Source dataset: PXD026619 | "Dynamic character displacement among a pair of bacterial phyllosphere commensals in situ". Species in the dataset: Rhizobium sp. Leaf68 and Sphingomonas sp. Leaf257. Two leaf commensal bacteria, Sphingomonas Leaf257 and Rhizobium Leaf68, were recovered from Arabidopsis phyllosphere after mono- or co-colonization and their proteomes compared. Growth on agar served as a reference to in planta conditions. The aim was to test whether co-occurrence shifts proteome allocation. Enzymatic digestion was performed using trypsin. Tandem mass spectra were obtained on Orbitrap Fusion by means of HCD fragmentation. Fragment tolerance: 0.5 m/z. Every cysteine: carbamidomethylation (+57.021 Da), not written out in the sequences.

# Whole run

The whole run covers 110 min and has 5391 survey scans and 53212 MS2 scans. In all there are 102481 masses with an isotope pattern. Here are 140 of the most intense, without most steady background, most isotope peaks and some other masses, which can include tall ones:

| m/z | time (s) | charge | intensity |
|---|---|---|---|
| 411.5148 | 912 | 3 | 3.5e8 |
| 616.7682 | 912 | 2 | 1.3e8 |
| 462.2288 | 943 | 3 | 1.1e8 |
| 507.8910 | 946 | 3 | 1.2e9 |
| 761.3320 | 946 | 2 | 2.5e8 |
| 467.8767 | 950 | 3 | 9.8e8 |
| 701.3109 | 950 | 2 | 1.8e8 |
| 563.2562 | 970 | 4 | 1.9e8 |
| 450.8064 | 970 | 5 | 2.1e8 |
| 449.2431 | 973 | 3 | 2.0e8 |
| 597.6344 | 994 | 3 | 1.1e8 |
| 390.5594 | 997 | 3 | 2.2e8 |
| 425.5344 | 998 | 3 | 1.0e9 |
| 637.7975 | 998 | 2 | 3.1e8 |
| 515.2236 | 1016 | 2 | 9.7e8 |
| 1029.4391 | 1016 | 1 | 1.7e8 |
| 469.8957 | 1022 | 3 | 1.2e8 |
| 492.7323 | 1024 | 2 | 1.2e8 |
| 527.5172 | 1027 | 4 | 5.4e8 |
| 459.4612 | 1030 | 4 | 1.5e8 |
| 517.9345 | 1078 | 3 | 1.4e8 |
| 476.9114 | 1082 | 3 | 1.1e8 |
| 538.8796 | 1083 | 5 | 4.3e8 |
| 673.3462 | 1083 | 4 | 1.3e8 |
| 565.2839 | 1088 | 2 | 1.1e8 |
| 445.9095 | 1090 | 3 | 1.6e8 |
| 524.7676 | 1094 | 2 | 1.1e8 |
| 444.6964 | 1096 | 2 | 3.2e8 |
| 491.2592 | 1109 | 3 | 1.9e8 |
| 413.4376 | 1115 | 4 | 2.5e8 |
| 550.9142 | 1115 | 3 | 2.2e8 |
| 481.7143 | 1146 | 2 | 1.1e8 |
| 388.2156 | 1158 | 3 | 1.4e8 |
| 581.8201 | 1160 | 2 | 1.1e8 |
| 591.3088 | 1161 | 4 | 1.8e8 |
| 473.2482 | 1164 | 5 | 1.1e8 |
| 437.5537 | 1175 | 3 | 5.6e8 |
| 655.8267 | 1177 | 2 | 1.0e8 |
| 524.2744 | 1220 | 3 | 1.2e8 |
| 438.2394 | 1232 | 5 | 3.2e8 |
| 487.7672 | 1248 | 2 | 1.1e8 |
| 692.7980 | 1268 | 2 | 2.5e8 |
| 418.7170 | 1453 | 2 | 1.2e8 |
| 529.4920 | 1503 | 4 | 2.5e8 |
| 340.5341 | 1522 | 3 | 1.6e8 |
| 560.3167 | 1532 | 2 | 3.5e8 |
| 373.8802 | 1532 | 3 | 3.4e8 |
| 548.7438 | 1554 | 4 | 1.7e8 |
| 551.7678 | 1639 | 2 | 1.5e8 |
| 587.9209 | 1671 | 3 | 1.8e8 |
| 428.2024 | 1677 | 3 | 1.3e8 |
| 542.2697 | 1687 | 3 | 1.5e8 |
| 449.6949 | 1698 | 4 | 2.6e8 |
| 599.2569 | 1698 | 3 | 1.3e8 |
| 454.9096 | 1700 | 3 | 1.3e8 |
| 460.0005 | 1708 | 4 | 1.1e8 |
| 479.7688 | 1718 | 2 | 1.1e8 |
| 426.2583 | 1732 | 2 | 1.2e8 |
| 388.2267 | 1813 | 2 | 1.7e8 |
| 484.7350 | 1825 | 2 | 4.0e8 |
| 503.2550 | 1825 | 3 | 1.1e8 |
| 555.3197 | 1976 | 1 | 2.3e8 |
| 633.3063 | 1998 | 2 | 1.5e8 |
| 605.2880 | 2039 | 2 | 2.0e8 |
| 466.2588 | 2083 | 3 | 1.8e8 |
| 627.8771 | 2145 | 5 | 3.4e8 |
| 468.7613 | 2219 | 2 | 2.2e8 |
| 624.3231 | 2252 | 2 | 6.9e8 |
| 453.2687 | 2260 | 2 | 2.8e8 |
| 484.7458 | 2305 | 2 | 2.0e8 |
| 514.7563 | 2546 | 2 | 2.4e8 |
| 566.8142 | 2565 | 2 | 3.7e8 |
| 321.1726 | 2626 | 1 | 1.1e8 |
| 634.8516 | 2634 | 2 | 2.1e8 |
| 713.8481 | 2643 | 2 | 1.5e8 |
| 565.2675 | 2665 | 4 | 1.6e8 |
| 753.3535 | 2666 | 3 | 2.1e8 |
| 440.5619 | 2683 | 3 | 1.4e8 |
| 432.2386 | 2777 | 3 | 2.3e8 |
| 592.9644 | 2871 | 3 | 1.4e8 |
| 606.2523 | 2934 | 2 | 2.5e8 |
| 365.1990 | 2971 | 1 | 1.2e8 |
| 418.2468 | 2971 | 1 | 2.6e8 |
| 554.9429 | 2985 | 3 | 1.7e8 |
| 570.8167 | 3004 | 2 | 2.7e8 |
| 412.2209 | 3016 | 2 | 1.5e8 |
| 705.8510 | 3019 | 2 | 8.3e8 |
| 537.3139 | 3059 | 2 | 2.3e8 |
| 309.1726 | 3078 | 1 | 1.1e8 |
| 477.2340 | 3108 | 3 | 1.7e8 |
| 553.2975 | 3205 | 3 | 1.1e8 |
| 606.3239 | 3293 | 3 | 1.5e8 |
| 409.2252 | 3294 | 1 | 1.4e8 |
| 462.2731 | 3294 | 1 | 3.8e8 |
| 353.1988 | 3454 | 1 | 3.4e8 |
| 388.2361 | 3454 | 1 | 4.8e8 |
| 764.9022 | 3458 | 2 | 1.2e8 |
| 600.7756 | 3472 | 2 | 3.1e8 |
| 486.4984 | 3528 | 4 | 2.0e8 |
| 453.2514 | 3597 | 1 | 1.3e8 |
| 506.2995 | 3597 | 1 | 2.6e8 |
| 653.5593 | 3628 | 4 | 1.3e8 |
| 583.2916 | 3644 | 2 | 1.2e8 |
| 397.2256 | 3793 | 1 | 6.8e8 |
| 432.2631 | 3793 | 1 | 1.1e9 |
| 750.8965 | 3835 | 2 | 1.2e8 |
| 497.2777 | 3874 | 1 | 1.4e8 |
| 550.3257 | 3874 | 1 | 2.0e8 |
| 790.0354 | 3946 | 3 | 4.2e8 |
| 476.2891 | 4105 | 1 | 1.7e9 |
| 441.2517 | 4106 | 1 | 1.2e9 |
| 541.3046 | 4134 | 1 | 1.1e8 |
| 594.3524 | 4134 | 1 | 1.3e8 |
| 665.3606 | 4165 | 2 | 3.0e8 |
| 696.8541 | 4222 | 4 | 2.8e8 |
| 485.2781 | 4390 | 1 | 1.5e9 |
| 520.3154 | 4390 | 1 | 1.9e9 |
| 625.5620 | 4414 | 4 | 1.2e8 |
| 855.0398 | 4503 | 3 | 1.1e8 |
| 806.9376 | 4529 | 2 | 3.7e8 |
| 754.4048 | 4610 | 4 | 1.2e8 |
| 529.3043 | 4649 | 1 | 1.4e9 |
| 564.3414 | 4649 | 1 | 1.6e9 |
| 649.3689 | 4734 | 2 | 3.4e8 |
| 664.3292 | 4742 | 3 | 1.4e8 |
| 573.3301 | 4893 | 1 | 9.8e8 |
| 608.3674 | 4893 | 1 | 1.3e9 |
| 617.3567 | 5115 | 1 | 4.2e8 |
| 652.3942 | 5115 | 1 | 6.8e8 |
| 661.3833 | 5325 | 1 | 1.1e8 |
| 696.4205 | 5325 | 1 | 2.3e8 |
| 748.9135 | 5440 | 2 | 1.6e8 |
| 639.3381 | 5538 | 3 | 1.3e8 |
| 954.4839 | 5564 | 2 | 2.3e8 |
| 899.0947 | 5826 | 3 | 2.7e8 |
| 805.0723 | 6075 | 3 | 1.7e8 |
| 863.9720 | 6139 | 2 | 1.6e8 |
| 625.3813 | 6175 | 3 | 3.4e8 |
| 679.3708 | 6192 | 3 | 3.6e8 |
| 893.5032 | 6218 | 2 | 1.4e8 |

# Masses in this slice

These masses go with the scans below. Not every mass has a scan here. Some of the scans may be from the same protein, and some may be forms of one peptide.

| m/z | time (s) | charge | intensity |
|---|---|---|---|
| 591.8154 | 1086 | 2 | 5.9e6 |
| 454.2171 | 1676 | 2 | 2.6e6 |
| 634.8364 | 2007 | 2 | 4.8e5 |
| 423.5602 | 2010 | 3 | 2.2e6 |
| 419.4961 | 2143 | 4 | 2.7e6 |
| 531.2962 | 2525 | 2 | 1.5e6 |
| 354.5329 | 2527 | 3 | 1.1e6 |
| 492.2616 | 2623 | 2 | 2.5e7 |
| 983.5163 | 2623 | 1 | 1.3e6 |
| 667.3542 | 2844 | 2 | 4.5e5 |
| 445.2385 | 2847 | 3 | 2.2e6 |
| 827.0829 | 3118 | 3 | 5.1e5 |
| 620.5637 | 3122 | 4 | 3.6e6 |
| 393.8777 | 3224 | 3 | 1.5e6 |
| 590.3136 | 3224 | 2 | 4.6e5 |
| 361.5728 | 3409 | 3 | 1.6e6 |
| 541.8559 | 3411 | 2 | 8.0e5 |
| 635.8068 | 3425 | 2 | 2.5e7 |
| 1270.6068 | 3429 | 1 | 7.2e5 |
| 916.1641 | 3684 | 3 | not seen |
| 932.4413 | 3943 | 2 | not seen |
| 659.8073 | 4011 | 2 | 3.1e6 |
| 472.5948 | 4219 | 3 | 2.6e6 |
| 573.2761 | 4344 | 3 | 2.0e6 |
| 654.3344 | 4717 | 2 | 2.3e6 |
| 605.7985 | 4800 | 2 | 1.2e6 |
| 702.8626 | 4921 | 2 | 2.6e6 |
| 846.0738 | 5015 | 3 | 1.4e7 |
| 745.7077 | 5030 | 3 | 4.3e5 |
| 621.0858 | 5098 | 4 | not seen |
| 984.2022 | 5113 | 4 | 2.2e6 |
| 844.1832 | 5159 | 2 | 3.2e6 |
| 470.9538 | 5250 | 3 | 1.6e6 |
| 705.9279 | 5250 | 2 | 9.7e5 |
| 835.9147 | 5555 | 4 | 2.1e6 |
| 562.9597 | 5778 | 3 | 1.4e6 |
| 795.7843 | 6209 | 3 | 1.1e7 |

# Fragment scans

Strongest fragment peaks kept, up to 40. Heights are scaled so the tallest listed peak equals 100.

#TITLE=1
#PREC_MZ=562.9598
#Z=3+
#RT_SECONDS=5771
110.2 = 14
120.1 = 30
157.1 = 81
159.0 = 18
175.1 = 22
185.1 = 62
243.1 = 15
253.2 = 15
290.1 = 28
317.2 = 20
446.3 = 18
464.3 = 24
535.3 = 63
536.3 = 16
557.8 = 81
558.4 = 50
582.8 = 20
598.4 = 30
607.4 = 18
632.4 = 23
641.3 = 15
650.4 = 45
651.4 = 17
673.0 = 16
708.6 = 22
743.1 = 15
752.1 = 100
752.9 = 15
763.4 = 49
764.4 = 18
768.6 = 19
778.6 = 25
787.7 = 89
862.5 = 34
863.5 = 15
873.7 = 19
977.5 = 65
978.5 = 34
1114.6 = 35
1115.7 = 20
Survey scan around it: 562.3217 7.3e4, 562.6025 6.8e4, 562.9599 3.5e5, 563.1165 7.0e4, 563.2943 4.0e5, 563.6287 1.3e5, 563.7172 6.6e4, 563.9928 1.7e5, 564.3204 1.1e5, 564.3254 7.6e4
Identified fragments: [(175.1, "y1+ +R"), (317.2, "y3+ +AA"), (159.0, "y3++"), (464.3, "y4+ +F"), (535.3, "y5+ +A"), (650.4, "y6+ +D"), (763.4, "y7+ +L"), (862.5, "y8+ +V"), (977.5, "y9+ +D"), (1114.6, "y10+ +H"), (557.8, "y10++"), (607.4, "y11++ +V"), (673.0, "y12++ +M"), (708.6, "y13++ +A"), (752.1, "y14++ +S"), (787.7, "y15++ +A"), (185.1, "b2+ +IA"), (632.4, "y6-H2O+"), (743.1, "y14-H2O++"), (778.6, "y15-H2O++"), (157.1, "a2+ or y1-H2O+"), (446.3, "y4-H2O+ or a5+"), (110.2, "imm. H"), (120.1, "imm. F"), (536.3, "y5+ isotope"), (651.4, "y6+ isotope"), (764.4, "y7+ isotope"), (863.5, "y8+ isotope"), (978.5, "y9+ isotope"), (1115.7, "y10+ isotope")]
Candidate sequences: {"IASAMVHDVLDAFAAR": "99%"}
Protein: Phosphate-specific transport system accessory protein PhoU (phoU, A0ABU5LKR1, Sphingomonas sanguinis)

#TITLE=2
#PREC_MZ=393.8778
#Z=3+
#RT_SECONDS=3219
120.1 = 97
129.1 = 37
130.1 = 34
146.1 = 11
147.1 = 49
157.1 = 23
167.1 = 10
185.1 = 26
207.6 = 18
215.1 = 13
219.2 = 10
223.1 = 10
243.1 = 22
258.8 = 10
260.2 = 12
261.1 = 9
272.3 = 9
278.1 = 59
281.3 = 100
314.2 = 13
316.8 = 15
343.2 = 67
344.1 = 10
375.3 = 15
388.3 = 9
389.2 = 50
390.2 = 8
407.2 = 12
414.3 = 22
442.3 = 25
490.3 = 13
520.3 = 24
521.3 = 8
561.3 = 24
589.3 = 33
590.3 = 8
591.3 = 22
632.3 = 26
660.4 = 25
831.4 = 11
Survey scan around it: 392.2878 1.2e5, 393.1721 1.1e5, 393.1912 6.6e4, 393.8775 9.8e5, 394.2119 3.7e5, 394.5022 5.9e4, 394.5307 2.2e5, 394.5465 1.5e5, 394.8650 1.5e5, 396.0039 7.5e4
Identified fragments: [(147.1, "y1+ +K"), (278.1, "y2+ +M"), (407.2, "y3+ +E"), (520.3, "y4+ +L"), (591.3, "y5+ +A"), (343.2, "b3+ +ADR"), (442.3, "b4+ +V"), (589.3, "b5+ +F"), (660.4, "b6+ +A"), (129.1, "y1-H2O+"), (260.2, "y2-H2O+"), (389.2, "y3-H2O+"), (414.3, "a4+"), (120.1, "imm. F"), (521.3, "y4+ isotope"), (590.3, "b5+ isotope")]
Candidate sequences: {"ADRVFALEMK": "99%"}
Protein: M13 family metallopeptidase (N4G62_01800, A0ABU5LLF2, Sphingomonas sanguinis)

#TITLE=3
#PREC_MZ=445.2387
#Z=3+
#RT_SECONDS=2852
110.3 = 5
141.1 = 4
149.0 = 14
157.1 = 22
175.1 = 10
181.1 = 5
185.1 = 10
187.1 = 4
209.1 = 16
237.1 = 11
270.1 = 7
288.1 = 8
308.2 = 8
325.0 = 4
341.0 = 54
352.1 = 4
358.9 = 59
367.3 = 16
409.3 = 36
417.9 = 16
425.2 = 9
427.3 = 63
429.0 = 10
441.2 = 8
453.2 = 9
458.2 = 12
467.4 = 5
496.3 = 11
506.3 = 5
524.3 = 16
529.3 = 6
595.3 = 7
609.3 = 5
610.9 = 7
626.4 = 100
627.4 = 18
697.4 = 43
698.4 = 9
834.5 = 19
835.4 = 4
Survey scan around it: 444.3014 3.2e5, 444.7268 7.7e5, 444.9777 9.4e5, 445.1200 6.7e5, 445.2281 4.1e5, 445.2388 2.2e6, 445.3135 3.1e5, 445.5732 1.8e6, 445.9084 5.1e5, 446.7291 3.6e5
Identified fragments: [(175.1, "y1+ +R"), (181.1, "y2++ +W"), (458.2, "y3+ +P"), (529.3, "y4+ +A"), (626.4, "y5+ +P"), (697.4, "y6+ +A"), (834.5, "y7+ +H"), (417.9, "y7++"), (467.4, "y8++ +V"), (610.9, "y11++ +ATD"), (185.1, "b2+ +IA"), (441.2, "y3-NH3+"), (157.1, "y1-H2O+ or a2+"), (110.3, "imm. H"), (627.4, "y5+ isotope"), (698.4, "y6+ isotope"), (835.4, "y7+ isotope")]
Candidate sequences: {"IATDVHAPAPWR": "99%"}
Protein: M13 family metallopeptidase (N4G62_01800, A0ABU5LLF2, Sphingomonas sanguinis)

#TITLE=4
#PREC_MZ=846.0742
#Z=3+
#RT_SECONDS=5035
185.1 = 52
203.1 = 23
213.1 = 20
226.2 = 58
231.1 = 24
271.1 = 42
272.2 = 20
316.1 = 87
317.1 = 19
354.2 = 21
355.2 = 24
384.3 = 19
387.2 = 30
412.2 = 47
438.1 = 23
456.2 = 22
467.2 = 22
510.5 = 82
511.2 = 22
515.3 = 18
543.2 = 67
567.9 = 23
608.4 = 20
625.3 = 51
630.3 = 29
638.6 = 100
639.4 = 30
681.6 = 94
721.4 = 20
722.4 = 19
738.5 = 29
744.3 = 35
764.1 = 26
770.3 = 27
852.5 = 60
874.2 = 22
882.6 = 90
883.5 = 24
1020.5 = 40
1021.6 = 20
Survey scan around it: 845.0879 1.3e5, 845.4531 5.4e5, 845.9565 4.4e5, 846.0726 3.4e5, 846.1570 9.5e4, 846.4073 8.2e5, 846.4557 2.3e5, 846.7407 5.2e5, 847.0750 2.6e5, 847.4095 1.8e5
Identified fragments: [(510.5, "y4+"), (625.3, "y5+ +D"), (738.5, "y6+ +I"), (852.5, "y7+ +N"), (1020.5, "y9+ +PA"), (567.9, "y10++ +N"), (770.3, "y13++ +QFE"), (882.6, "y15++ +PQ"), (231.1, "b2+ +ET"), (456.2, "b5+ +PGA"), (387.2, "b7++ +WM"), (608.4, "y5-NH3+"), (721.4, "y6-NH3+"), (213.1, "b2-H2O+"), (438.1, "b5-H2O+"), (203.1, "a2+"), (1021.6, "y9+ isotope")]
Candidate sequences: {"ETPGAWMPQQFENPANIDVHVR": "90%"}
Protein: Cysteine synthase (cysK, A0ABU5LM03, Sphingomonas sanguinis)

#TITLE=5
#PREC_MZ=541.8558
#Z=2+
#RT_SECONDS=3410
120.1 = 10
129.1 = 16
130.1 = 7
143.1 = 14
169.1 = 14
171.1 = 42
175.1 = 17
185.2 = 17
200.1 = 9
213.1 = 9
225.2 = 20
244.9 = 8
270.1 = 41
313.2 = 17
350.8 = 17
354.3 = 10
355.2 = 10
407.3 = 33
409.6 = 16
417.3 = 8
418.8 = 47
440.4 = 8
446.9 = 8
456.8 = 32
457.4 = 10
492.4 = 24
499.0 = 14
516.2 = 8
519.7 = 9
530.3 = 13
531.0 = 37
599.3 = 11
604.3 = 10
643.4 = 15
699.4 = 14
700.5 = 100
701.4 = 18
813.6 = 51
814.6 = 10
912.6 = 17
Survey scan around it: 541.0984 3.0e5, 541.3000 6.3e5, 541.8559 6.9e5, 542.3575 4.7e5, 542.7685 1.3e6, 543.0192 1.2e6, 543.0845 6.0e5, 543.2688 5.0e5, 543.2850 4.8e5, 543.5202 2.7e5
Identified fragments: [(175.1, "y1+ +R"), (417.3, "y3+ +NK"), (530.3, "y4+ +L"), (643.4, "y5+ +I"), (700.5, "y6+ +G"), (350.8, "y6++"), (813.6, "y7+ +L"), (407.3, "y7++"), (912.6, "y8+ +V"), (456.8, "y8++"), (492.4, "y9++ +A"), (171.1, "b2+ +VA"), (270.1, "b3+ +V"), (440.4, "b5+ +LG"), (143.1, "a2+"), (355.2, "a4+"), (701.4, "y6+ isotope"), (814.6, "y7+ isotope")]
Candidate sequences: {"VAVLGILNKR": "99%"}
Protein: DUF2155 domain-containing protein (HNP52_004458, A0A7W7K6B9, Sphingomonas kyeonggiensis)

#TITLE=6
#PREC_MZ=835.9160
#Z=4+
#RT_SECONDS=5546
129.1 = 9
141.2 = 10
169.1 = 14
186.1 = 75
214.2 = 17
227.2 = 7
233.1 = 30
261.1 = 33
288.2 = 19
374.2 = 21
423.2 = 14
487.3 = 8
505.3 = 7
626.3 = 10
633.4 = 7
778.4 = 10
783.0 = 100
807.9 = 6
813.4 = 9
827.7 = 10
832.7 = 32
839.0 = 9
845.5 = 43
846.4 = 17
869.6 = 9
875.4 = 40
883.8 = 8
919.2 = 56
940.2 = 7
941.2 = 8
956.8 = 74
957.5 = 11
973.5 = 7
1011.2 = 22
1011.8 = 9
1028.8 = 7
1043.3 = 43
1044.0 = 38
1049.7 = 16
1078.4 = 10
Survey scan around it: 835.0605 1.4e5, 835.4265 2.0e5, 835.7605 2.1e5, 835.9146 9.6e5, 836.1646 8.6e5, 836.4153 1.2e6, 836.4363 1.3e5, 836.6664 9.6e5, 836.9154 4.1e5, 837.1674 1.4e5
Identified fragments: [(288.2, "y2+ +IR"), (845.5, "y7+"), (423.2, "y7++"), (973.5, "y8+ +K"), (487.3, "y8++"), (1049.7, "y17++"), (832.7, "y22+++"), (875.4, "y23+++ +Q"), (919.2, "y24+++ +M"), (956.8, "y25+++ +L"), (1011.2, "y26+++ +Y"), (1043.3, "y27+++ +P"), (214.2, "b2+ +NV"), (186.1, "a2+")]
Candidate sequences: {"NVPYLMQGGLGLPDRDYYLSDKPEMAEIR": "90%"}
Protein: M13 family metallopeptidase (N4G62_01800, A0ABU5LLF2, Sphingomonas sanguinis)

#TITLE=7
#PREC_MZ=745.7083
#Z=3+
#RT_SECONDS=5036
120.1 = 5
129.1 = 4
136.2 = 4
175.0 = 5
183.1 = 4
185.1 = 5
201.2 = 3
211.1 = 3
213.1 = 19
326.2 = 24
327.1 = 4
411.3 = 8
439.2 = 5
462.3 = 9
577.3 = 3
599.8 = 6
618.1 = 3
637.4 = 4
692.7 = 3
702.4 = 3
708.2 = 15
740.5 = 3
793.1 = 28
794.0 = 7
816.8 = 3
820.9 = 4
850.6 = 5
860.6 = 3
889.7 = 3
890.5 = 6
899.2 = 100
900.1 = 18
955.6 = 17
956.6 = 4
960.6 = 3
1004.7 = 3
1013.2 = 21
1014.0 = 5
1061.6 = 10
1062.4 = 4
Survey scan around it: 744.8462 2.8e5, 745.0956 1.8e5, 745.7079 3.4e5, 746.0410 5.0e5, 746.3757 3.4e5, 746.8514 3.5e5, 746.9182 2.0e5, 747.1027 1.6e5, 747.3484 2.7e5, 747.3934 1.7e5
Identified fragments: [(175.0, "y1+ +R"), (462.3, "y4+ +TGE"), (577.3, "y5+ +D"), (793.1, "y14++"), (850.6, "y15++ +D"), (899.2, "y16++ +P"), (955.6, "y17++ +L"), (1013.2, "y18++ +D"), (1061.6, "y19++ +P"), (211.1, "b2+ +LP"), (326.2, "b3+ +D"), (439.2, "b4+ +L"), (820.9, "b15-H2O++"), (183.1, "a2+"), (411.3, "a4+"), (708.2, "b7+ or y19+++"), (120.1, "imm. F"), (136.2, "imm. Y")]
Candidate sequences: {"LPDLPDGTRVLGFNYDTGER": "98%"}
Protein: Cysteine synthase (cysK, A0ABU5LM03, Sphingomonas sanguinis)

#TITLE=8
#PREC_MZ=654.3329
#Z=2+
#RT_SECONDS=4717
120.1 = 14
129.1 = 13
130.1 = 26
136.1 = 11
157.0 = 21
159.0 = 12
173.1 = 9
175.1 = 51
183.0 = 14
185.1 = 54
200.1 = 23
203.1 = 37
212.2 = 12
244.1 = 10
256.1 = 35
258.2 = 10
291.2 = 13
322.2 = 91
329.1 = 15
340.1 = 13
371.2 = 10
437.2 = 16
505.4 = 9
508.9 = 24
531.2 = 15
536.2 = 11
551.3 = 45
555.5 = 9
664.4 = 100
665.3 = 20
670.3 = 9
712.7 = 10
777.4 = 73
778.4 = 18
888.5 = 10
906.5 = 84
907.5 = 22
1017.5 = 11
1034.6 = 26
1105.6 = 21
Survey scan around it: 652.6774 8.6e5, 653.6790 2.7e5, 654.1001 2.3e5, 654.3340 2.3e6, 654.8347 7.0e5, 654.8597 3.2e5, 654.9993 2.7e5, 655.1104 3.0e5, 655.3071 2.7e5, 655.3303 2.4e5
Identified fragments: [(322.2, "y2+ +FR"), (437.2, "y3+ +D"), (551.3, "y4+ +N"), (664.4, "y5+ +L"), (777.4, "y6+ +I"), (906.5, "y7+ +E"), (1034.6, "y8+ +Q"), (1105.6, "y9+ +A"), (203.1, "b2+ +TT"), (531.2, "b5+ +AQE"), (157.0, "y1-H2O+"), (888.5, "y7-H2O+"), (1017.5, "y8-NH3+"), (508.9, "y8-H2O++"), (185.1, "b2-H2O+"), (256.1, "b3-H2O+"), (175.1, "y1+ or a2+"), (120.1, "imm. F"), (665.3, "y5+ isotope"), (778.4, "y6+ isotope"), (907.5, "y7+ isotope")]
Candidate sequences: {"TTAQEILNDFR": "99%"}
Protein: Cysteine synthase (cysK, A0ABU5LM03, Sphingomonas sanguinis)

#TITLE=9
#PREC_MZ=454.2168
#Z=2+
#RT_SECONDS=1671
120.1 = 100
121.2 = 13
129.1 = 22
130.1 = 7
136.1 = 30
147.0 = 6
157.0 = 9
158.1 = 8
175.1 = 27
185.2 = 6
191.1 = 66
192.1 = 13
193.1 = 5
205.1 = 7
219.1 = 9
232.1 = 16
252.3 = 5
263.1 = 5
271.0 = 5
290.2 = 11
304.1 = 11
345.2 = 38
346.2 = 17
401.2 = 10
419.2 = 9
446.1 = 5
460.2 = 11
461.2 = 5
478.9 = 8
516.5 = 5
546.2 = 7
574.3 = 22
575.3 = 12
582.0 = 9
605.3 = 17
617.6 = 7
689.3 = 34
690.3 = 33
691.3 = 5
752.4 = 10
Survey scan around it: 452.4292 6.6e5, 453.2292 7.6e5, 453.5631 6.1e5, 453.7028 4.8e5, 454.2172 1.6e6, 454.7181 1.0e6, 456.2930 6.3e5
Identified fragments: [(175.1, "y1+ +R"), (232.1, "y2+ +G"), (345.2, "y3+ +I"), (460.2, "y4+ +D"), (574.3, "y5+ +N"), (689.3, "y6+ +D"), (419.2, "y7++ +F"), (219.1, "b2+ +AF"), (157.0, "y1-H2O+"), (546.2, "b5-NH3+"), (191.1, "a2+"), (120.1, "imm. F"), (461.2, "y4+ isotope")]
Candidate sequences: {"AFDNDIGR": "99%"}
Protein: Phosphate-specific transport system accessory protein PhoU (phoU, A0ABU5LKR1, Sphingomonas sanguinis)

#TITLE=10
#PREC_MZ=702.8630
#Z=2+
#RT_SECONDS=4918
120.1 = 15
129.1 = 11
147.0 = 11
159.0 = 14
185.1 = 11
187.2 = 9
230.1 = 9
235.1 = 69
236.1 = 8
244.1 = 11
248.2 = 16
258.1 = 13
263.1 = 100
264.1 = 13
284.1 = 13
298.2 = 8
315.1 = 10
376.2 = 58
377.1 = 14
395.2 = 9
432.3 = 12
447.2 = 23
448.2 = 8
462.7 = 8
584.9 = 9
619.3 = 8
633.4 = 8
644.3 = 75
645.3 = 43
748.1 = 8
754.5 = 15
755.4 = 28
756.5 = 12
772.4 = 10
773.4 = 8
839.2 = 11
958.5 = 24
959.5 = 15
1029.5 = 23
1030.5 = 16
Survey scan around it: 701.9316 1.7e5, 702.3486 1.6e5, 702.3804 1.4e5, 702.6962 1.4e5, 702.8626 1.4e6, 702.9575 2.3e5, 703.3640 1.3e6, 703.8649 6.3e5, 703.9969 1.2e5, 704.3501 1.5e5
Identified fragments: [(147.0, "y1+ +K"), (248.2, "y2+ +T"), (432.3, "y4+ +AI"), (644.3, "y6+ +PD"), (772.4, "y7+ +Q"), (958.5, "y8+ +W"), (1029.5, "y9+ +A"), (263.1, "b2+ +DF"), (376.2, "b3+ +I"), (447.2, "b4+ +A"), (633.4, "b5+ +W"), (129.1, "y1-H2O+"), (230.1, "y2-H2O+"), (755.4, "y7-NH3+"), (235.1, "a2+"), (120.1, "imm. F"), (159.0, "imm. W"), (377.1, "b3+ isotope"), (448.2, "b4+ isotope"), (756.5, "y7-NH3+ isotope"), (959.5, "y8+ isotope"), (1030.5, "y9+ isotope")]
Candidate sequences: {"DFIAWQPDAITK": "99%"}
Protein: a variant or close relative of M13 family metallopeptidase (N4G62_01800, A0ABU5LLF2, Sphingomonas sanguinis)

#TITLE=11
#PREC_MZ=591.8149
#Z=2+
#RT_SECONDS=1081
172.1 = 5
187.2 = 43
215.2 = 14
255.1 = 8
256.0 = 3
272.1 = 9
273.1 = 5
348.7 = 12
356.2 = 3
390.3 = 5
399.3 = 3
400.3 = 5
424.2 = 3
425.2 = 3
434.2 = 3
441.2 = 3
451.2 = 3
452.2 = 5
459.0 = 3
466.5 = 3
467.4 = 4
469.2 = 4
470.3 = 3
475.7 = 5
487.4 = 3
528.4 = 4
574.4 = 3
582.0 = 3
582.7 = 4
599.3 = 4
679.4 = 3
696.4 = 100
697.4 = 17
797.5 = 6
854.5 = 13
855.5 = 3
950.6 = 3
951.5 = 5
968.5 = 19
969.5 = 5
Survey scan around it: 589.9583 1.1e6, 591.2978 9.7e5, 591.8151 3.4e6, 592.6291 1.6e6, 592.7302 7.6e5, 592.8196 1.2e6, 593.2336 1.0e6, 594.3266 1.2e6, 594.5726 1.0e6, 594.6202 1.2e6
Identified fragments: [(272.1, "y2+ +PR"), (400.3, "y3+ +Q"), (528.4, "y4+ +Q"), (599.3, "y5+ +A"), (696.4, "y6+ +P"), (348.7, "y6++"), (797.5, "y7+ +T"), (399.3, "y7++"), (854.5, "y8+ +G"), (968.5, "y9+ +N"), (215.2, "b2+ +TL"), (255.1, "y2-NH3+"), (679.4, "y6-NH3+"), (950.6, "y9-H2O+"), (951.5, "y9-NH3+"), (469.2, "b5-H2O+"), (187.2, "a2+"), (697.4, "y6+ isotope"), (855.5, "y8+ isotope"), (969.5, "y9+ isotope")]
Candidate sequences: {"TLNGTPAQQPR": "99%"}
Protein: M13 family metallopeptidase (N4G62_01800, A0ABU5LLF2, Sphingomonas sanguinis)

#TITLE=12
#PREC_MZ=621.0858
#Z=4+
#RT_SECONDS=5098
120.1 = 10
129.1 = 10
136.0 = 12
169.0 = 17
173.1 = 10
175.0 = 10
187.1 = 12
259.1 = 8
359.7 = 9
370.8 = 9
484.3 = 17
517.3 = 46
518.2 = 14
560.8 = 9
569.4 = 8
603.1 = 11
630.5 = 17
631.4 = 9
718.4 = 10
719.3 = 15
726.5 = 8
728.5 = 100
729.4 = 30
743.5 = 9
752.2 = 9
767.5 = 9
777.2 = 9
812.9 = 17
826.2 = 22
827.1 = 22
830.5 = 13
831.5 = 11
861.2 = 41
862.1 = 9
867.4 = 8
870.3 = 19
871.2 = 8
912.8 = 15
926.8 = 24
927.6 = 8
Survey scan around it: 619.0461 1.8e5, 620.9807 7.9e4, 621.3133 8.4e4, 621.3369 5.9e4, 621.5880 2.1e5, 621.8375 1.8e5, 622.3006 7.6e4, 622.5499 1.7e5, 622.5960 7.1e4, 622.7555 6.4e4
Identified fragments: [(517.3, "y5+"), (259.1, "y5++"), (630.5, "y6+ +L"), (743.5, "y7+ +I"), (830.5, "y8+ +S"), (484.3, "b4+"), (728.5, "b12++"), (777.2, "b13++ +P"), (926.8, "b16++ +VSI"), (719.3, "b12-H2O++"), (861.2, "b15-H2O++"), (569.4, "y11-H2O++ or a5+"), (870.3, "b15++ or y16-NH3++"), (518.2, "y5+ isotope"), (631.4, "y6+ isotope")]
Candidate sequences: {"RVPMIESEDRIEPVSILPAMAK": "90%"}
Protein: Phosphate-specific transport system accessory protein PhoU (phoU, A0ABU5LKR1, Sphingomonas sanguinis)

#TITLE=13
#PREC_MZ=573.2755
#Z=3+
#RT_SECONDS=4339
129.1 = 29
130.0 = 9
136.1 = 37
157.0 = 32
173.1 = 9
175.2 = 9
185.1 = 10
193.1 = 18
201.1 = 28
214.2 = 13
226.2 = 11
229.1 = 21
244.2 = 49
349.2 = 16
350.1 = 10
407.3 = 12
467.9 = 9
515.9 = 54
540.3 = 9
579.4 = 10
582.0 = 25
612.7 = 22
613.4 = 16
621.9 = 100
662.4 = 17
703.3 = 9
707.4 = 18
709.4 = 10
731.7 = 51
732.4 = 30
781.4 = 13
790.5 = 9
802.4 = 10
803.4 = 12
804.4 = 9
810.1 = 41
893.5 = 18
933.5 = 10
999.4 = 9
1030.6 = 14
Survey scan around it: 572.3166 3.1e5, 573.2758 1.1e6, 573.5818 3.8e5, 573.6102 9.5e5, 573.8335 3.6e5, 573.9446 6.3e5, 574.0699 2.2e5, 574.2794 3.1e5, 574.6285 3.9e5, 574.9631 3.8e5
Identified fragments: [(244.2, "y2+ +PK"), (407.3, "y3+ +Y"), (707.4, "y5+ +WN"), (893.5, "y6+ +W"), (1030.6, "y7+ +H"), (515.9, "y7++"), (621.9, "y9++ +PD"), (703.3, "y10++ +Y"), (731.7, "y11++ +G"), (781.4, "y12++ +V"), (810.1, "y13++ +G"), (157.0, "b2+ +VG"), (226.2, "y2-H2O+"), (136.1, "imm. Y")]
Candidate sequences: {"VGVGYPDHWWNYPK": "99%"}
Protein: M13 family metallopeptidase (N4G62_01800, A0ABU5LLF2, Sphingomonas sanguinis)

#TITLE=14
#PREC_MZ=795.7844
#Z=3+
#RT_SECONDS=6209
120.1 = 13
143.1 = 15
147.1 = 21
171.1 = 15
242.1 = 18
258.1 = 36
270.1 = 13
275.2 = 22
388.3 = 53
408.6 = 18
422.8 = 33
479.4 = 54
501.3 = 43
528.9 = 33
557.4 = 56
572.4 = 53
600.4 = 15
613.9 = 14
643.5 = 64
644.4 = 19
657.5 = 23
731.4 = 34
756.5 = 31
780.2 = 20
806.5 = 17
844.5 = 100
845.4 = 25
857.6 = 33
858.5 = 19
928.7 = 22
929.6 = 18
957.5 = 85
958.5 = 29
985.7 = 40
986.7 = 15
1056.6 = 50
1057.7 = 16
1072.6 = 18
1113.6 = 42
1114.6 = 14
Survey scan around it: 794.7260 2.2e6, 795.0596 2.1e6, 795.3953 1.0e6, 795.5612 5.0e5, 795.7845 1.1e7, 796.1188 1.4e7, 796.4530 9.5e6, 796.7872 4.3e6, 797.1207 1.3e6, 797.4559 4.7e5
Identified fragments: [(147.1, "y1+ +K"), (275.2, "y2+ +Q"), (388.3, "y3+ +L"), (501.3, "y4+ +I"), (572.4, "y5+ +A"), (643.5, "y6+ +A"), (756.5, "y7+ +L"), (857.6, "y8+ +T"), (928.7, "y9+ +A"), (985.7, "y10+ +G"), (1072.6, "y11+ +S"), (731.4, "b7+"), (844.5, "b8+ +I"), (422.8, "b8++"), (957.5, "b9+ +L"), (479.4, "b9++"), (1056.6, "b10+ +V"), (528.9, "b10++"), (1113.6, "b11+ +G"), (557.4, "b11++"), (613.9, "b12++ +I"), (657.5, "b13++ +S"), (806.5, "b17-H2O++"), (644.4, "y6+ isotope"), (845.4, "b8+ isotope"), (858.5, "y8+ isotope"), (958.5, "b9+ isotope"), (986.7, "y10+ isotope"), (1057.7, "b10+ isotope"), (1114.6, "b11+ isotope")]
Candidate sequences: {"RSATEEGILVGISSGATLAAILQK": "99%"}
Protein: Cysteine synthase (cysK, A0ABU5LM03, Sphingomonas sanguinis)

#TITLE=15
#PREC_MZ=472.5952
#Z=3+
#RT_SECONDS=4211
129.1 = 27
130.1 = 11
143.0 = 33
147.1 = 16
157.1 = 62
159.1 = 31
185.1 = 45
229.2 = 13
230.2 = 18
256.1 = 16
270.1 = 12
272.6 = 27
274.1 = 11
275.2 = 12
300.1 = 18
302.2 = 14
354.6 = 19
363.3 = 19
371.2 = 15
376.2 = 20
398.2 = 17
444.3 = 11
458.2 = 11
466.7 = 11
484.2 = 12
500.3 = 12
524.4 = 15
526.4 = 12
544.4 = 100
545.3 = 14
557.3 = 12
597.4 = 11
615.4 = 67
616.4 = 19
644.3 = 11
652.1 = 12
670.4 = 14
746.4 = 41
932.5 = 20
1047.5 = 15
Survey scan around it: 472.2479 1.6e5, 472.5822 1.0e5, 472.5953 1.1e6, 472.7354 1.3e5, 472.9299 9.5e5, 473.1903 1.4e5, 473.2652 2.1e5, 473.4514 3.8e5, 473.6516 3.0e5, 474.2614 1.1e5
Identified fragments: [(147.1, "y1+ +K"), (275.2, "y2+ +K"), (376.2, "y3+ +T"), (544.4, "y5+ +PA"), (272.6, "y5++"), (615.4, "y6+ +A"), (746.4, "y7+ +M"), (932.5, "y8+ +W"), (1047.5, "y9+ +D"), (524.4, "y9++"), (652.1, "y12++ +AAL"), (185.1, "b2+ +IA"), (256.1, "b3+ +A"), (484.2, "b5+ +LD"), (670.4, "b6+ +W"), (129.1, "y1-H2O+"), (526.4, "y5-H2O+"), (597.4, "y6-H2O+"), (157.1, "a2+"), (159.1, "imm. W"), (545.3, "y5+ isotope")]
Candidate sequences: {"IAALDWMAPATKK": "99%"}
Protein: M13 family metallopeptidase (N4G62_01800, A0ABU5LLF2, Sphingomonas sanguinis)

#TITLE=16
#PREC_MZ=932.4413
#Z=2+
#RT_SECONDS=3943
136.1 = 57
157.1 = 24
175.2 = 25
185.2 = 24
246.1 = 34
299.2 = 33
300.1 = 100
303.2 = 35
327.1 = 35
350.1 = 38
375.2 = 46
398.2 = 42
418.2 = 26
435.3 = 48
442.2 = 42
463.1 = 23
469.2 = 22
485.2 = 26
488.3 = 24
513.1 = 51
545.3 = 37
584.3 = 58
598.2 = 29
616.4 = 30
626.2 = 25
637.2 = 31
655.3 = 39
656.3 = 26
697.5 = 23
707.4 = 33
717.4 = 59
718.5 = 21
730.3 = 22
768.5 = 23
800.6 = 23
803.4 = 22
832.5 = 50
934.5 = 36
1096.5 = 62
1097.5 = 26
Identified fragments: [(175.2, "y1+ +R"), (246.1, "y2+ +A"), (375.2, "y3+ +E"), (488.3, "y4+ +I"), (545.3, "y5+ +G"), (616.4, "y6+ +A"), (717.4, "y7+ +T"), (832.5, "y8+ +D"), (1096.5, "y10+ +YT"), (584.3, "y11++ +A"), (185.2, "b2+ +IA"), (300.1, "b3+ +D"), (463.1, "b4+ +Y"), (626.2, "b5+ +Y"), (697.5, "b6+ +A"), (768.5, "b7+ +A"), (435.3, "a4+"), (157.1, "y1-H2O+ or a2+"), (598.2, "a5+ or y6-H2O+"), (136.1, "imm. Y"), (718.5, "y7+ isotope"), (1097.5, "y10+ isotope")]
Candidate sequences: {"IADYYAAYTDTAGIEAR": "99%"}
Protein: M13 family metallopeptidase (N4G62_01800, A0ABU5LLF2, Sphingomonas sanguinis)

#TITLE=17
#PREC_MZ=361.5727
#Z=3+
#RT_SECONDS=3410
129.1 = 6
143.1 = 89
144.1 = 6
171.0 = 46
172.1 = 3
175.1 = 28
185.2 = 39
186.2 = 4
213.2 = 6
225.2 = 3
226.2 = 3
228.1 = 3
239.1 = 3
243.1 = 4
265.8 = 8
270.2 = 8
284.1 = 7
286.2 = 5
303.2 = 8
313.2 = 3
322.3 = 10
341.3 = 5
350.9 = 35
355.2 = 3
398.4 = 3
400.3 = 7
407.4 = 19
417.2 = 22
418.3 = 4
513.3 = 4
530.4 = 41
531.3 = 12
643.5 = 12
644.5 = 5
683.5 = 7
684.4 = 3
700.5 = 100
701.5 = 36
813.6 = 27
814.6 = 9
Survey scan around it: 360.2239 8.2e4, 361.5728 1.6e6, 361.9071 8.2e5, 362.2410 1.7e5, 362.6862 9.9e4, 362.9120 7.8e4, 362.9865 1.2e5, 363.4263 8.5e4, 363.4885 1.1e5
The same neutral mass as scan 5, in a different charge state and at about the same time. Recurring here: scan 5's y1+, y3+, y4+, y5+, y6+, y6++, y7+ and y7++.
Identified fragments: [(175.1, "y1+ +R"), (303.2, "y2+ +K"), (417.2, "y3+ +N"), (530.4, "y4+ +L"), (265.8, "y4++"), (643.5, "y5+ +I"), (322.3, "y5++"), (700.5, "y6+ +G"), (350.9, "y6++"), (813.6, "y7+ +L"), (407.4, "y7++"), (171.0, "b2+ +VA"), (270.2, "b3+ +V"), (286.2, "y2-NH3+"), (400.3, "y3-NH3+"), (513.3, "y4-NH3+"), (143.1, "a2+"), (418.3, "y3+ isotope"), (531.3, "y4+ isotope"), (644.5, "y5+ isotope"), (701.5, "y6+ isotope"), (814.6, "y7+ isotope")]
Candidate sequences: {"VAVLGILNKR": "99%"}
Protein: DUF2155 domain-containing protein (HNP52_004458, A0A7W7K6B9, Sphingomonas kyeonggiensis)

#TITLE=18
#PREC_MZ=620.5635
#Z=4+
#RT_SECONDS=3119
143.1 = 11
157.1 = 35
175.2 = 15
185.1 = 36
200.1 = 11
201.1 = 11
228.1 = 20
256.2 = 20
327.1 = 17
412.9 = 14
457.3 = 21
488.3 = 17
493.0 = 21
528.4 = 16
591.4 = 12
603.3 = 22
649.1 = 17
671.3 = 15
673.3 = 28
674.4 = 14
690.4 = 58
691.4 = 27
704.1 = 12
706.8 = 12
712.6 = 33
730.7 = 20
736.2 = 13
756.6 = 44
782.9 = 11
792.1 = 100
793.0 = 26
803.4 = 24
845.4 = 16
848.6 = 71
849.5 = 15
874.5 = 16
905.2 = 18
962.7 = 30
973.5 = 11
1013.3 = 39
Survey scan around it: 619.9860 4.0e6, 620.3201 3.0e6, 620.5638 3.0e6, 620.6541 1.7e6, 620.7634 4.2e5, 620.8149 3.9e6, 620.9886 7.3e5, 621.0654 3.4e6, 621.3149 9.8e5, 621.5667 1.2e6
Identified fragments: [(175.2, "y1+ +R"), (673.3, "y5+"), (845.4, "y7+ +GD"), (973.5, "y8+ +K"), (591.4, "y10++ +AH"), (649.1, "y11++ +D"), (756.6, "y13++ +SQ"), (792.1, "y14++ +A"), (848.6, "y15++ +I"), (905.2, "y16++ +I"), (962.7, "y17++ +D"), (1013.3, "y18++ +T"), (185.1, "b2+ +IA"), (256.2, "b3+ +A"), (327.1, "b4+ +A"), (671.3, "b7+ +QTD"), (603.3, "b18+++"), (782.9, "y14-H2O++"), (228.1, "a3+"), (157.1, "y1-H2O+ or a2+"), (528.4, "b11++ or y14+++"), (712.6, "y12++ or y19-H2O+++"), (674.4, "y5+ isotope")]
Candidate sequences: {"IAAAQTDIIASQDAHKGDNPWTR": "99%"}
Protein: M13 family metallopeptidase (N4G62_01800, A0ABU5LLF2, Sphingomonas sanguinis)

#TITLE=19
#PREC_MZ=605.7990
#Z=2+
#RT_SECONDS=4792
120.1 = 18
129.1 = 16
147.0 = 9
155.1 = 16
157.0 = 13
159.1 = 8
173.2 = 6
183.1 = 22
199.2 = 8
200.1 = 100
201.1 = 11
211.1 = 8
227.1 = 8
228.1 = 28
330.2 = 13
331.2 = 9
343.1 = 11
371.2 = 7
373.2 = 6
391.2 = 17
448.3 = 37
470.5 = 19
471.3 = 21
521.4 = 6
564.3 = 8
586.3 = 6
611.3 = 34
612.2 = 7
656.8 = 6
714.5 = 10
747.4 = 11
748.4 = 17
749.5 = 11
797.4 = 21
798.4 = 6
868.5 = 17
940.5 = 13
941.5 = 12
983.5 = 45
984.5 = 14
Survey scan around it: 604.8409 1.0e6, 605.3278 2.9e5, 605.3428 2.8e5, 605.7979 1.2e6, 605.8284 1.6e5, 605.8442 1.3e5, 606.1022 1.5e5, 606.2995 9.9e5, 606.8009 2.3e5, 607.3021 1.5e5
Identified fragments: [(147.0, "y1+ +K"), (391.2, "y3+ +PF"), (448.3, "y4+ +G"), (611.3, "y5+ +Y"), (797.4, "y6+ +W"), (868.5, "y7+ +A"), (983.5, "y8+ +D"), (228.1, "b2+ +NL"), (343.1, "b3+ +D"), (129.1, "y1-H2O+"), (373.2, "y3-H2O+"), (211.1, "b2-NH3+"), (200.1, "a2+"), (120.1, "imm. F"), (159.1, "imm. W"), (612.2, "y5+ isotope"), (798.4, "y6+ isotope"), (984.5, "y8+ isotope")]
Candidate sequences: {"NLDAWYGPFK": "99%"}
Protein: M13 family metallopeptidase (N4G62_01800, A0ABU5LLF2, Sphingomonas sanguinis)

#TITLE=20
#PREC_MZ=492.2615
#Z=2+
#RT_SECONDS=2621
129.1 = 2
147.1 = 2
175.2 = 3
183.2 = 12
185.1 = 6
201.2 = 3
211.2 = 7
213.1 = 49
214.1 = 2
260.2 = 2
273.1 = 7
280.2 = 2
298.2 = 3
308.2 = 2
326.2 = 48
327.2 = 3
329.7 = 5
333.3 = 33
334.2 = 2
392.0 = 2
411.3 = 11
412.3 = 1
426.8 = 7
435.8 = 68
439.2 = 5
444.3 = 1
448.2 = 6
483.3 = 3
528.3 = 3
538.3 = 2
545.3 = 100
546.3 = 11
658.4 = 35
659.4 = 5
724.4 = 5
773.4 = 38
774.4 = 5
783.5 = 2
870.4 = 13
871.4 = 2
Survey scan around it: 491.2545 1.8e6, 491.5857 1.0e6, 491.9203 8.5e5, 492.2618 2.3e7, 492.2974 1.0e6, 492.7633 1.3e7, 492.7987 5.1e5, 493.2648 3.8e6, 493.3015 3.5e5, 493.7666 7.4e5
Relative to scan 7, this peptide measures about 1251.59 Da lighter. The peaks in common include that scan's b2+, b3+, b4+ and y1+. Moved by the same mass, divided by the ion's charge: that scan's y16++ to 273.1 (y5++ here), y17++ to 329.7 (y6++ here), y19++ to 435.8 (y8++ here).
Identified fragments: [(175.2, "y1+ +R"), (333.3, "y3+ +GT"), (448.2, "y4+ +D"), (545.3, "y5+ +P"), (273.1, "y5++"), (658.4, "y6+ +L"), (329.7, "y6++"), (773.4, "y7+ +D"), (870.4, "y8+ +P"), (435.8, "y8++"), (211.2, "b2+ +LP"), (326.2, "b3+ +D"), (439.2, "b4+ +L"), (528.3, "y5-NH3+"), (426.8, "y8-H2O++"), (308.2, "b3-H2O+"), (183.2, "a2+"), (298.2, "a3+"), (411.3, "a4+"), (483.3, "parent-H2O++"), (546.3, "y5+ isotope"), (659.4, "y6+ isotope"), (774.4, "y7+ isotope"), (871.4, "y8+ isotope")]
Candidate sequences: {"LPDLPDGTR": "98%"}
Protein: Cysteine synthase (cysK, A0ABU5LM03, Sphingomonas sanguinis)

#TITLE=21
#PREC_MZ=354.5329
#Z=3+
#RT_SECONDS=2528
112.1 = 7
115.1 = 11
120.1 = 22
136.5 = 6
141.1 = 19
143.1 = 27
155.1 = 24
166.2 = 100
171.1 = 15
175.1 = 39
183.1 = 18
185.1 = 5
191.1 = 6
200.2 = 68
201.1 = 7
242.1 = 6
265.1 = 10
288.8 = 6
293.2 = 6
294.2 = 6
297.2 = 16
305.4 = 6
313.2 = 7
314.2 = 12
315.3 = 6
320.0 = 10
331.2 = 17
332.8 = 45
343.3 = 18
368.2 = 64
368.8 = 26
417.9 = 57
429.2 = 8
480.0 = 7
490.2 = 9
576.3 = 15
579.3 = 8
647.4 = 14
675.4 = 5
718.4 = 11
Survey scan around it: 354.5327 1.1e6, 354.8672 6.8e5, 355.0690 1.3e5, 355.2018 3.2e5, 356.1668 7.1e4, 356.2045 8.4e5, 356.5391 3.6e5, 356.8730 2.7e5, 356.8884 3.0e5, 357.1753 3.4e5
Identified fragments: [(175.1, "y1+ +R"), (331.2, "y2+ +R"), (166.2, "y2++"), (297.2, "y4++ +FD"), (332.8, "y5++ +A"), (368.2, "y6++ +A"), (417.9, "y7++ +V"), (313.2, "y2-H2O+"), (314.2, "y2-NH3+"), (429.2, "y3-NH3+"), (576.3, "y4-NH3+"), (647.4, "y5-NH3+"), (718.4, "y6-NH3+"), (120.1, "imm. F")]
Candidate sequences: {"NIVAAFDRR": "99%"}
Protein: M13 family metallopeptidase (N4G62_01800, A0ABU5LLF2, Sphingomonas sanguinis)

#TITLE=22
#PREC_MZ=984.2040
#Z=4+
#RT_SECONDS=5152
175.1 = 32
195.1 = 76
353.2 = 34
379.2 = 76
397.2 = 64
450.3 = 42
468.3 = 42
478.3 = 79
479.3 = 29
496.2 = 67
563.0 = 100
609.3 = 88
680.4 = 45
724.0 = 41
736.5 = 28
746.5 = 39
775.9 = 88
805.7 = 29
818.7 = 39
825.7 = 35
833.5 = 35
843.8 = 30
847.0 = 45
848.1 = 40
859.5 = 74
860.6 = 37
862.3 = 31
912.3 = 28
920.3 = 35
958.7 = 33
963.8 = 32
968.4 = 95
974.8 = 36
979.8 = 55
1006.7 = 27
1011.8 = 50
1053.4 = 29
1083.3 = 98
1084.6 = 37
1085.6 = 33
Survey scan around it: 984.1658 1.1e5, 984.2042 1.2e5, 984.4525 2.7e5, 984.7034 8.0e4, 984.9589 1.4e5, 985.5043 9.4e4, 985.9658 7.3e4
Identified fragments: nothing assigned
Candidate sequences: no confident match

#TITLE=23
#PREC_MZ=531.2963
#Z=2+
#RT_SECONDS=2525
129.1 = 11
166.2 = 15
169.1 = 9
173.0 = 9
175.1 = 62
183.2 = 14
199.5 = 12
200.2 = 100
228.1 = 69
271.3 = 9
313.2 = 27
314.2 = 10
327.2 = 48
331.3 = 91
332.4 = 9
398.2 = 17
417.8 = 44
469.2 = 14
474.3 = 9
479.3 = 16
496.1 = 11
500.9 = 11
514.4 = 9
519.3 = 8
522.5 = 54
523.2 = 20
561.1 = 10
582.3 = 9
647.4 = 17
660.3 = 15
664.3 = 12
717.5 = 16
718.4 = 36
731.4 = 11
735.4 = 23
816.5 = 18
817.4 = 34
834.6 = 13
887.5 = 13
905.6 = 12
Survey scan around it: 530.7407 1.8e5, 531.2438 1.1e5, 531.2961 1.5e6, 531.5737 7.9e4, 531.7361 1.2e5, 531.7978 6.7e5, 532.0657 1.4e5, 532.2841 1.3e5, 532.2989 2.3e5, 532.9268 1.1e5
The same neutral mass as scan 21, at another charge and at about the same time. The peaks in common include scan 21's y1+, y2+ and y7++.
Identified fragments: [(175.1, "y1+ +R"), (331.3, "y2+ +R"), (664.3, "y5+ +AFD"), (735.4, "y6+ +A"), (834.6, "y7+ +V"), (417.8, "y7++"), (474.3, "y8++ +I"), (228.1, "b2+ +NI"), (327.2, "b3+ +V"), (398.2, "b4+ +A"), (469.2, "b5+ +A"), (731.4, "b7+ +FD"), (887.5, "b8+ +R"), (313.2, "y2-H2O+"), (647.4, "y5-NH3+"), (718.4, "y6-NH3+"), (816.5, "y7-H2O+"), (817.4, "y7-NH3+"), (200.2, "a2+"), (522.5, "parent-H2O++")]
Candidate sequences: {"NIVAAFDRR": "99%"}
Protein: M13 family metallopeptidase (N4G62_01800, A0ABU5LLF2, Sphingomonas sanguinis)

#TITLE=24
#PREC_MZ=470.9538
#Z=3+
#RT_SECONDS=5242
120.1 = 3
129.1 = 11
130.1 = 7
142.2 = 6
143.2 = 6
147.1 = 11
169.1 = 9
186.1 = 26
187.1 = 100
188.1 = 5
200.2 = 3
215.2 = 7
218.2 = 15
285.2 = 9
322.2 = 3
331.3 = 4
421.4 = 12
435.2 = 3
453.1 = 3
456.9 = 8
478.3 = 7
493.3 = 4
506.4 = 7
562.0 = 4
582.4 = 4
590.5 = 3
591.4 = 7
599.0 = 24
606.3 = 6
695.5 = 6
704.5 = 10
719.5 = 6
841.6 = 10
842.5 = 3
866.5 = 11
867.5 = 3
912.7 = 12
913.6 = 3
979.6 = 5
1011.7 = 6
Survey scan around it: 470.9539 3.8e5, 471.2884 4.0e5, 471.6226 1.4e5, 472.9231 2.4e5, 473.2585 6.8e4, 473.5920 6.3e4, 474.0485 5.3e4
Identified fragments: [(147.1, "y1+ +K"), (218.2, "y2+ +A"), (331.3, "y3+ +I"), (478.3, "y4+ +F"), (591.4, "y5+ +L"), (704.5, "y6+ +L"), (841.6, "y7+ +H"), (421.4, "y7++"), (912.7, "y8+ +A"), (456.9, "y8++"), (1011.7, "y9+ +V"), (506.4, "y9++"), (599.0, "y11++ +GQ"), (215.2, "b2+ +TI"), (129.1, "y1-H2O+"), (200.2, "y2-H2O+"), (187.1, "a2+"), (120.1, "imm. F"), (842.5, "y7+ isotope"), (913.6, "y8+ isotope")]
Candidate sequences: {"TIGQVAHLLFIAK": "99%"}
Protein: Phosphate-specific transport system accessory protein PhoU (phoU, A0ABU5LKR1, Sphingomonas sanguinis)

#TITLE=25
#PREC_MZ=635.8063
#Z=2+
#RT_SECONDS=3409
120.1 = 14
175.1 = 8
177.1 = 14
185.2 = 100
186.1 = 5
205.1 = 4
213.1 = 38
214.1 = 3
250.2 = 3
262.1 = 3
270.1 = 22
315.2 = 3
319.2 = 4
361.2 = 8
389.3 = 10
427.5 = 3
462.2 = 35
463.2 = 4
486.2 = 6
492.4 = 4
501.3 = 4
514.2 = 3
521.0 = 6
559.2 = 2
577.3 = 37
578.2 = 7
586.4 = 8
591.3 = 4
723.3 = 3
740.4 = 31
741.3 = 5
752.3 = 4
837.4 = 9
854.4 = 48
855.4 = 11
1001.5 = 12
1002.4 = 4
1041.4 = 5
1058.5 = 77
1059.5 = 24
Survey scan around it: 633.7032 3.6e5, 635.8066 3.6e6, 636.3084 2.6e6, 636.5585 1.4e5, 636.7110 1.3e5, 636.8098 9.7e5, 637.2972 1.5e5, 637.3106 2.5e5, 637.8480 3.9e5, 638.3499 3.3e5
Compared with scan 7, this peptide measures about 964.51 Da lighter. Recurring here: scan 7's y1+, y4+ and y5+.
Identified fragments: [(175.1, "y1+ +R"), (361.2, "y3+ +GE"), (462.2, "y4+ +T"), (577.3, "y5+ +D"), (740.4, "y6+ +Y"), (854.4, "y7+ +N"), (1001.5, "y8+ +F"), (501.3, "y8++"), (1058.5, "y9+ +G"), (586.4, "y10++ +L"), (213.1, "b2+ +VL"), (270.1, "b3+ +G"), (559.2, "y5-H2O+"), (723.3, "y6-NH3+"), (837.4, "y7-NH3+"), (492.4, "y8-H2O++"), (1041.4, "y9-NH3+"), (514.2, "b5-NH3+"), (185.2, "a2+"), (389.3, "a4+"), (120.1, "imm. F"), (463.2, "y4+ isotope"), (578.2, "y5+ isotope"), (741.3, "y6+ isotope"), (855.4, "y7+ isotope"), (1002.4, "y8+ isotope"), (1059.5, "y9+ isotope")]
Candidate sequences: {"VLGFNYDTGER": "99%"}
Protein: Cysteine synthase (cysK, A0ABU5LM03, Sphingomonas sanguinis)

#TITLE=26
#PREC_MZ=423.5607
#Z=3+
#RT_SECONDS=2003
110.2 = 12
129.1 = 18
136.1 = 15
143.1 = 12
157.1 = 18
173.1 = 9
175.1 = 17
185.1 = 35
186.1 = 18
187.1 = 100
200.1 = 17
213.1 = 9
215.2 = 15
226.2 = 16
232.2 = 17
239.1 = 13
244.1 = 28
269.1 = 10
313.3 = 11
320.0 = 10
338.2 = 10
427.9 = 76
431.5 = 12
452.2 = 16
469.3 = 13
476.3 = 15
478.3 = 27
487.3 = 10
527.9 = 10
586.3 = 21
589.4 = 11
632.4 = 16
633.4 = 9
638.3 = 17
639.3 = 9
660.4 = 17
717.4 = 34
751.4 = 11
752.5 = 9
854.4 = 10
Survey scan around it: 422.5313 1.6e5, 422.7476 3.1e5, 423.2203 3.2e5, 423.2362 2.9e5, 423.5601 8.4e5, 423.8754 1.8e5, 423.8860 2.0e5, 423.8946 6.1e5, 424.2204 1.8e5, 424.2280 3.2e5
Identified fragments: [(244.1, "y2+ +PK"), (487.3, "y4+ +EN"), (586.3, "y5+ +V"), (717.4, "y6+ +M"), (854.4, "y7+ +H"), (427.9, "y7++"), (478.3, "y8++ +T"), (527.9, "y9++ +V"), (215.2, "b2+ +TL"), (129.1, "y1-H2O+"), (226.2, "y2-H2O+"), (187.1, "a2+"), (469.3, "y4-H2O+ or y8-H2O++"), (110.2, "imm. H")]
Candidate sequences: {"TLVTHMVENPK": "99%"}
Protein: Phosphate-specific transport system accessory protein PhoU (phoU, A0ABU5LKR1, Sphingomonas sanguinis)

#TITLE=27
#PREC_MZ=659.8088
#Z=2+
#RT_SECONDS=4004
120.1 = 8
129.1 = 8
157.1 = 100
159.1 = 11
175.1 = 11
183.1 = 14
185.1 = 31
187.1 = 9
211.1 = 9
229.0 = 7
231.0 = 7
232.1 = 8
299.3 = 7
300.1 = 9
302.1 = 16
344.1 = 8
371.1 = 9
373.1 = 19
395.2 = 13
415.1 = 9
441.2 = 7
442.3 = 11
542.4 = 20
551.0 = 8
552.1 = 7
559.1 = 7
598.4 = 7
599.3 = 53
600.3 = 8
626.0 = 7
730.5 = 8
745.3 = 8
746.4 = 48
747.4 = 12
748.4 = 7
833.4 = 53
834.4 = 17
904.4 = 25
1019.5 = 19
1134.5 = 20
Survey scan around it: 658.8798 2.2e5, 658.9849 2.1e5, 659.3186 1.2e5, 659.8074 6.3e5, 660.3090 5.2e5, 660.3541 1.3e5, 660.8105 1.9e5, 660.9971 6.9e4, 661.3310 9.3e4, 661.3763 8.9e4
Identified fragments: [(175.1, "y1+ +R"), (232.1, "y2+ +G"), (395.2, "y3+ +Y"), (542.4, "y4+ +F"), (599.3, "y5+ +G"), (746.4, "y6+ +F"), (833.4, "y7+ +S"), (904.4, "y8+ +A"), (1019.5, "y9+ +D"), (1134.5, "y10+ +D"), (185.1, "b2+ +AI"), (300.1, "b3+ +D"), (415.1, "b4+ +D"), (157.1, "a2+"), (120.1, "imm. F"), (600.3, "y5+ isotope"), (747.4, "y6+ isotope"), (834.4, "y7+ isotope")]
Candidate sequences: {"AIDDASFGFYGR": "99%"}
Protein: M13 family metallopeptidase (N4G62_01800, A0ABU5LLF2, Sphingomonas sanguinis)

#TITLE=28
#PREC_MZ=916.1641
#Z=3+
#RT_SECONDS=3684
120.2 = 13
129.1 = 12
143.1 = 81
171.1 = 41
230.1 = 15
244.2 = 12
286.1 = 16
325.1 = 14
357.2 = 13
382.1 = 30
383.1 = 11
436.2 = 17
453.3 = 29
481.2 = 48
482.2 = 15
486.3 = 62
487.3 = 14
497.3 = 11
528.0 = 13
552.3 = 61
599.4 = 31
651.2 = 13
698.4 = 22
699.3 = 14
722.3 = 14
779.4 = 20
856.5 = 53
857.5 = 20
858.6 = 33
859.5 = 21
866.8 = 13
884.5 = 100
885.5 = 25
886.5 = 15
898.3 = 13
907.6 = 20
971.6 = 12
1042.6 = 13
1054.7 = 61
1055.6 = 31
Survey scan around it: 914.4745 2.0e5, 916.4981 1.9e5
Identified fragments: nothing assigned
Candidate sequences: no peptide assigned

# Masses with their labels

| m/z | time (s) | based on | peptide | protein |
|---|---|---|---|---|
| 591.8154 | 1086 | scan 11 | TLNGTPAQQPR | M13 family metallopeptidase (A0ABU5LLF2) |
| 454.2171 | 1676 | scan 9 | AFDNDIGR | phoU |
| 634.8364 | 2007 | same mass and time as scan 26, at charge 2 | TLVTHMVENPK | phoU |
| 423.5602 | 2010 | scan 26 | TLVTHMVENPK | phoU |
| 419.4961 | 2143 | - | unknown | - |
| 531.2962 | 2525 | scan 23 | NIVAAFDRR | M13 family metallopeptidase (A0ABU5LLF2) |
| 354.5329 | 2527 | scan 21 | NIVAAFDRR | M13 family metallopeptidase (A0ABU5LLF2) |
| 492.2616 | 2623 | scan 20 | LPDLPDGTR | cysK |
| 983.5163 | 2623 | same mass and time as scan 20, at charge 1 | LPDLPDGTR | cysK |
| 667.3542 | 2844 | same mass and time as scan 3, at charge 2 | IATDVHAPAPWR | M13 family metallopeptidase (A0ABU5LLF2) |
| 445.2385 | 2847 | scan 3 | IATDVHAPAPWR | M13 family metallopeptidase (A0ABU5LLF2) |
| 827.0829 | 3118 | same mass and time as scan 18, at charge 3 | IAAAQTDIIASQDAHKGDNPWTR | M13 family metallopeptidase (A0ABU5LLF2) |
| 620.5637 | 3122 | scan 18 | IAAAQTDIIASQDAHKGDNPWTR | M13 family metallopeptidase (A0ABU5LLF2) |
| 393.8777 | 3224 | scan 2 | ADRVFALEMK | M13 family metallopeptidase (A0ABU5LLF2) |
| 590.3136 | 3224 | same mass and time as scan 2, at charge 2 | ADRVFALEMK | M13 family metallopeptidase (A0ABU5LLF2) |
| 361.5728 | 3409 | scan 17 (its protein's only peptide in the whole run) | VAVLGILNKR | DUF2155 domain-containing protein (A0A7W7K6B9) (rests on one peptide) |
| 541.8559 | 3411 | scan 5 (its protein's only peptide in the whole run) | VAVLGILNKR | DUF2155 domain-containing protein (A0A7W7K6B9) (rests on one peptide) |
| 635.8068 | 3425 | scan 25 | VLGFNYDTGER | cysK |
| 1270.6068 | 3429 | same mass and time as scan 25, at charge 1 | VLGFNYDTGER | cysK |
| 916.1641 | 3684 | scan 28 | unknown | - |
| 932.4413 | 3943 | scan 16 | IADYYAAYTDTAGIEAR | M13 family metallopeptidase (A0ABU5LLF2) |
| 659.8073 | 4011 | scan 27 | AIDDASFGFYGR | M13 family metallopeptidase (A0ABU5LLF2) |
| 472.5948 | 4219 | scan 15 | IAALDWMAPATKK | M13 family metallopeptidase (A0ABU5LLF2) |
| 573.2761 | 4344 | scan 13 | VGVGYPDHWWNYPK | M13 family metallopeptidase (A0ABU5LLF2) |
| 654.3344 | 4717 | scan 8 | TTAQEILNDFR | cysK |
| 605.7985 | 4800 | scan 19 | NLDAWYGPFK | M13 family metallopeptidase (A0ABU5LLF2) |
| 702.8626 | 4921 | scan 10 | DFIAWQPDAITK | a variant or close relative of M13 family metallopeptidase (A0ABU5LLF2) |
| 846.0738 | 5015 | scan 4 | ETPGAWMPQQFENPANIDVHVR | cysK |
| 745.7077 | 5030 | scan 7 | LPDLPDGTRVLGFNYDTGER | cysK |
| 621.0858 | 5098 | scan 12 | RVPMIESEDRIEPVSILPAMAK | phoU |
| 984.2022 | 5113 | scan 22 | unknown | - |
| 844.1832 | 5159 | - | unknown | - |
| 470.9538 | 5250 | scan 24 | TIGQVAHLLFIAK | phoU |
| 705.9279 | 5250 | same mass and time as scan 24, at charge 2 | TIGQVAHLLFIAK | phoU |
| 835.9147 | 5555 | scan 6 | NVPYLMQGGLGLPDRDYYLSDKPEMAEIR | M13 family metallopeptidase (A0ABU5LLF2) |
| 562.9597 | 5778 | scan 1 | IASAMVHDVLDAFAAR | phoU |
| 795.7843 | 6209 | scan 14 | RSATEEGILVGISSGATLAAILQK | cysK |

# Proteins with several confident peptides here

- Scans 1, 9, 12, 24 and 26: 5 peptides of Phosphate-specific transport system accessory protein PhoU (phoU, A0ABU5LKR1, Sphingomonas sanguinis). These scans cover residues 7-14, 106-143 and 168-191 of its 227 residues.
- Scans 2, 3, 6, 10, 11, 13, 15, 16, 18, 19, 21, 23 and 27: 12 peptides of M13 family metallopeptidase (N4G62_01800, A0ABU5LLF2, Sphingomonas sanguinis) or of its close relatives.
- Scans 4, 7, 8, 14, 20 and 25: 6 peptides of Cysteine synthase (cysK, A0ABU5LM03, Sphingomonas sanguinis). These scans cover residues 132-164 and 252-295 of its 306 residues.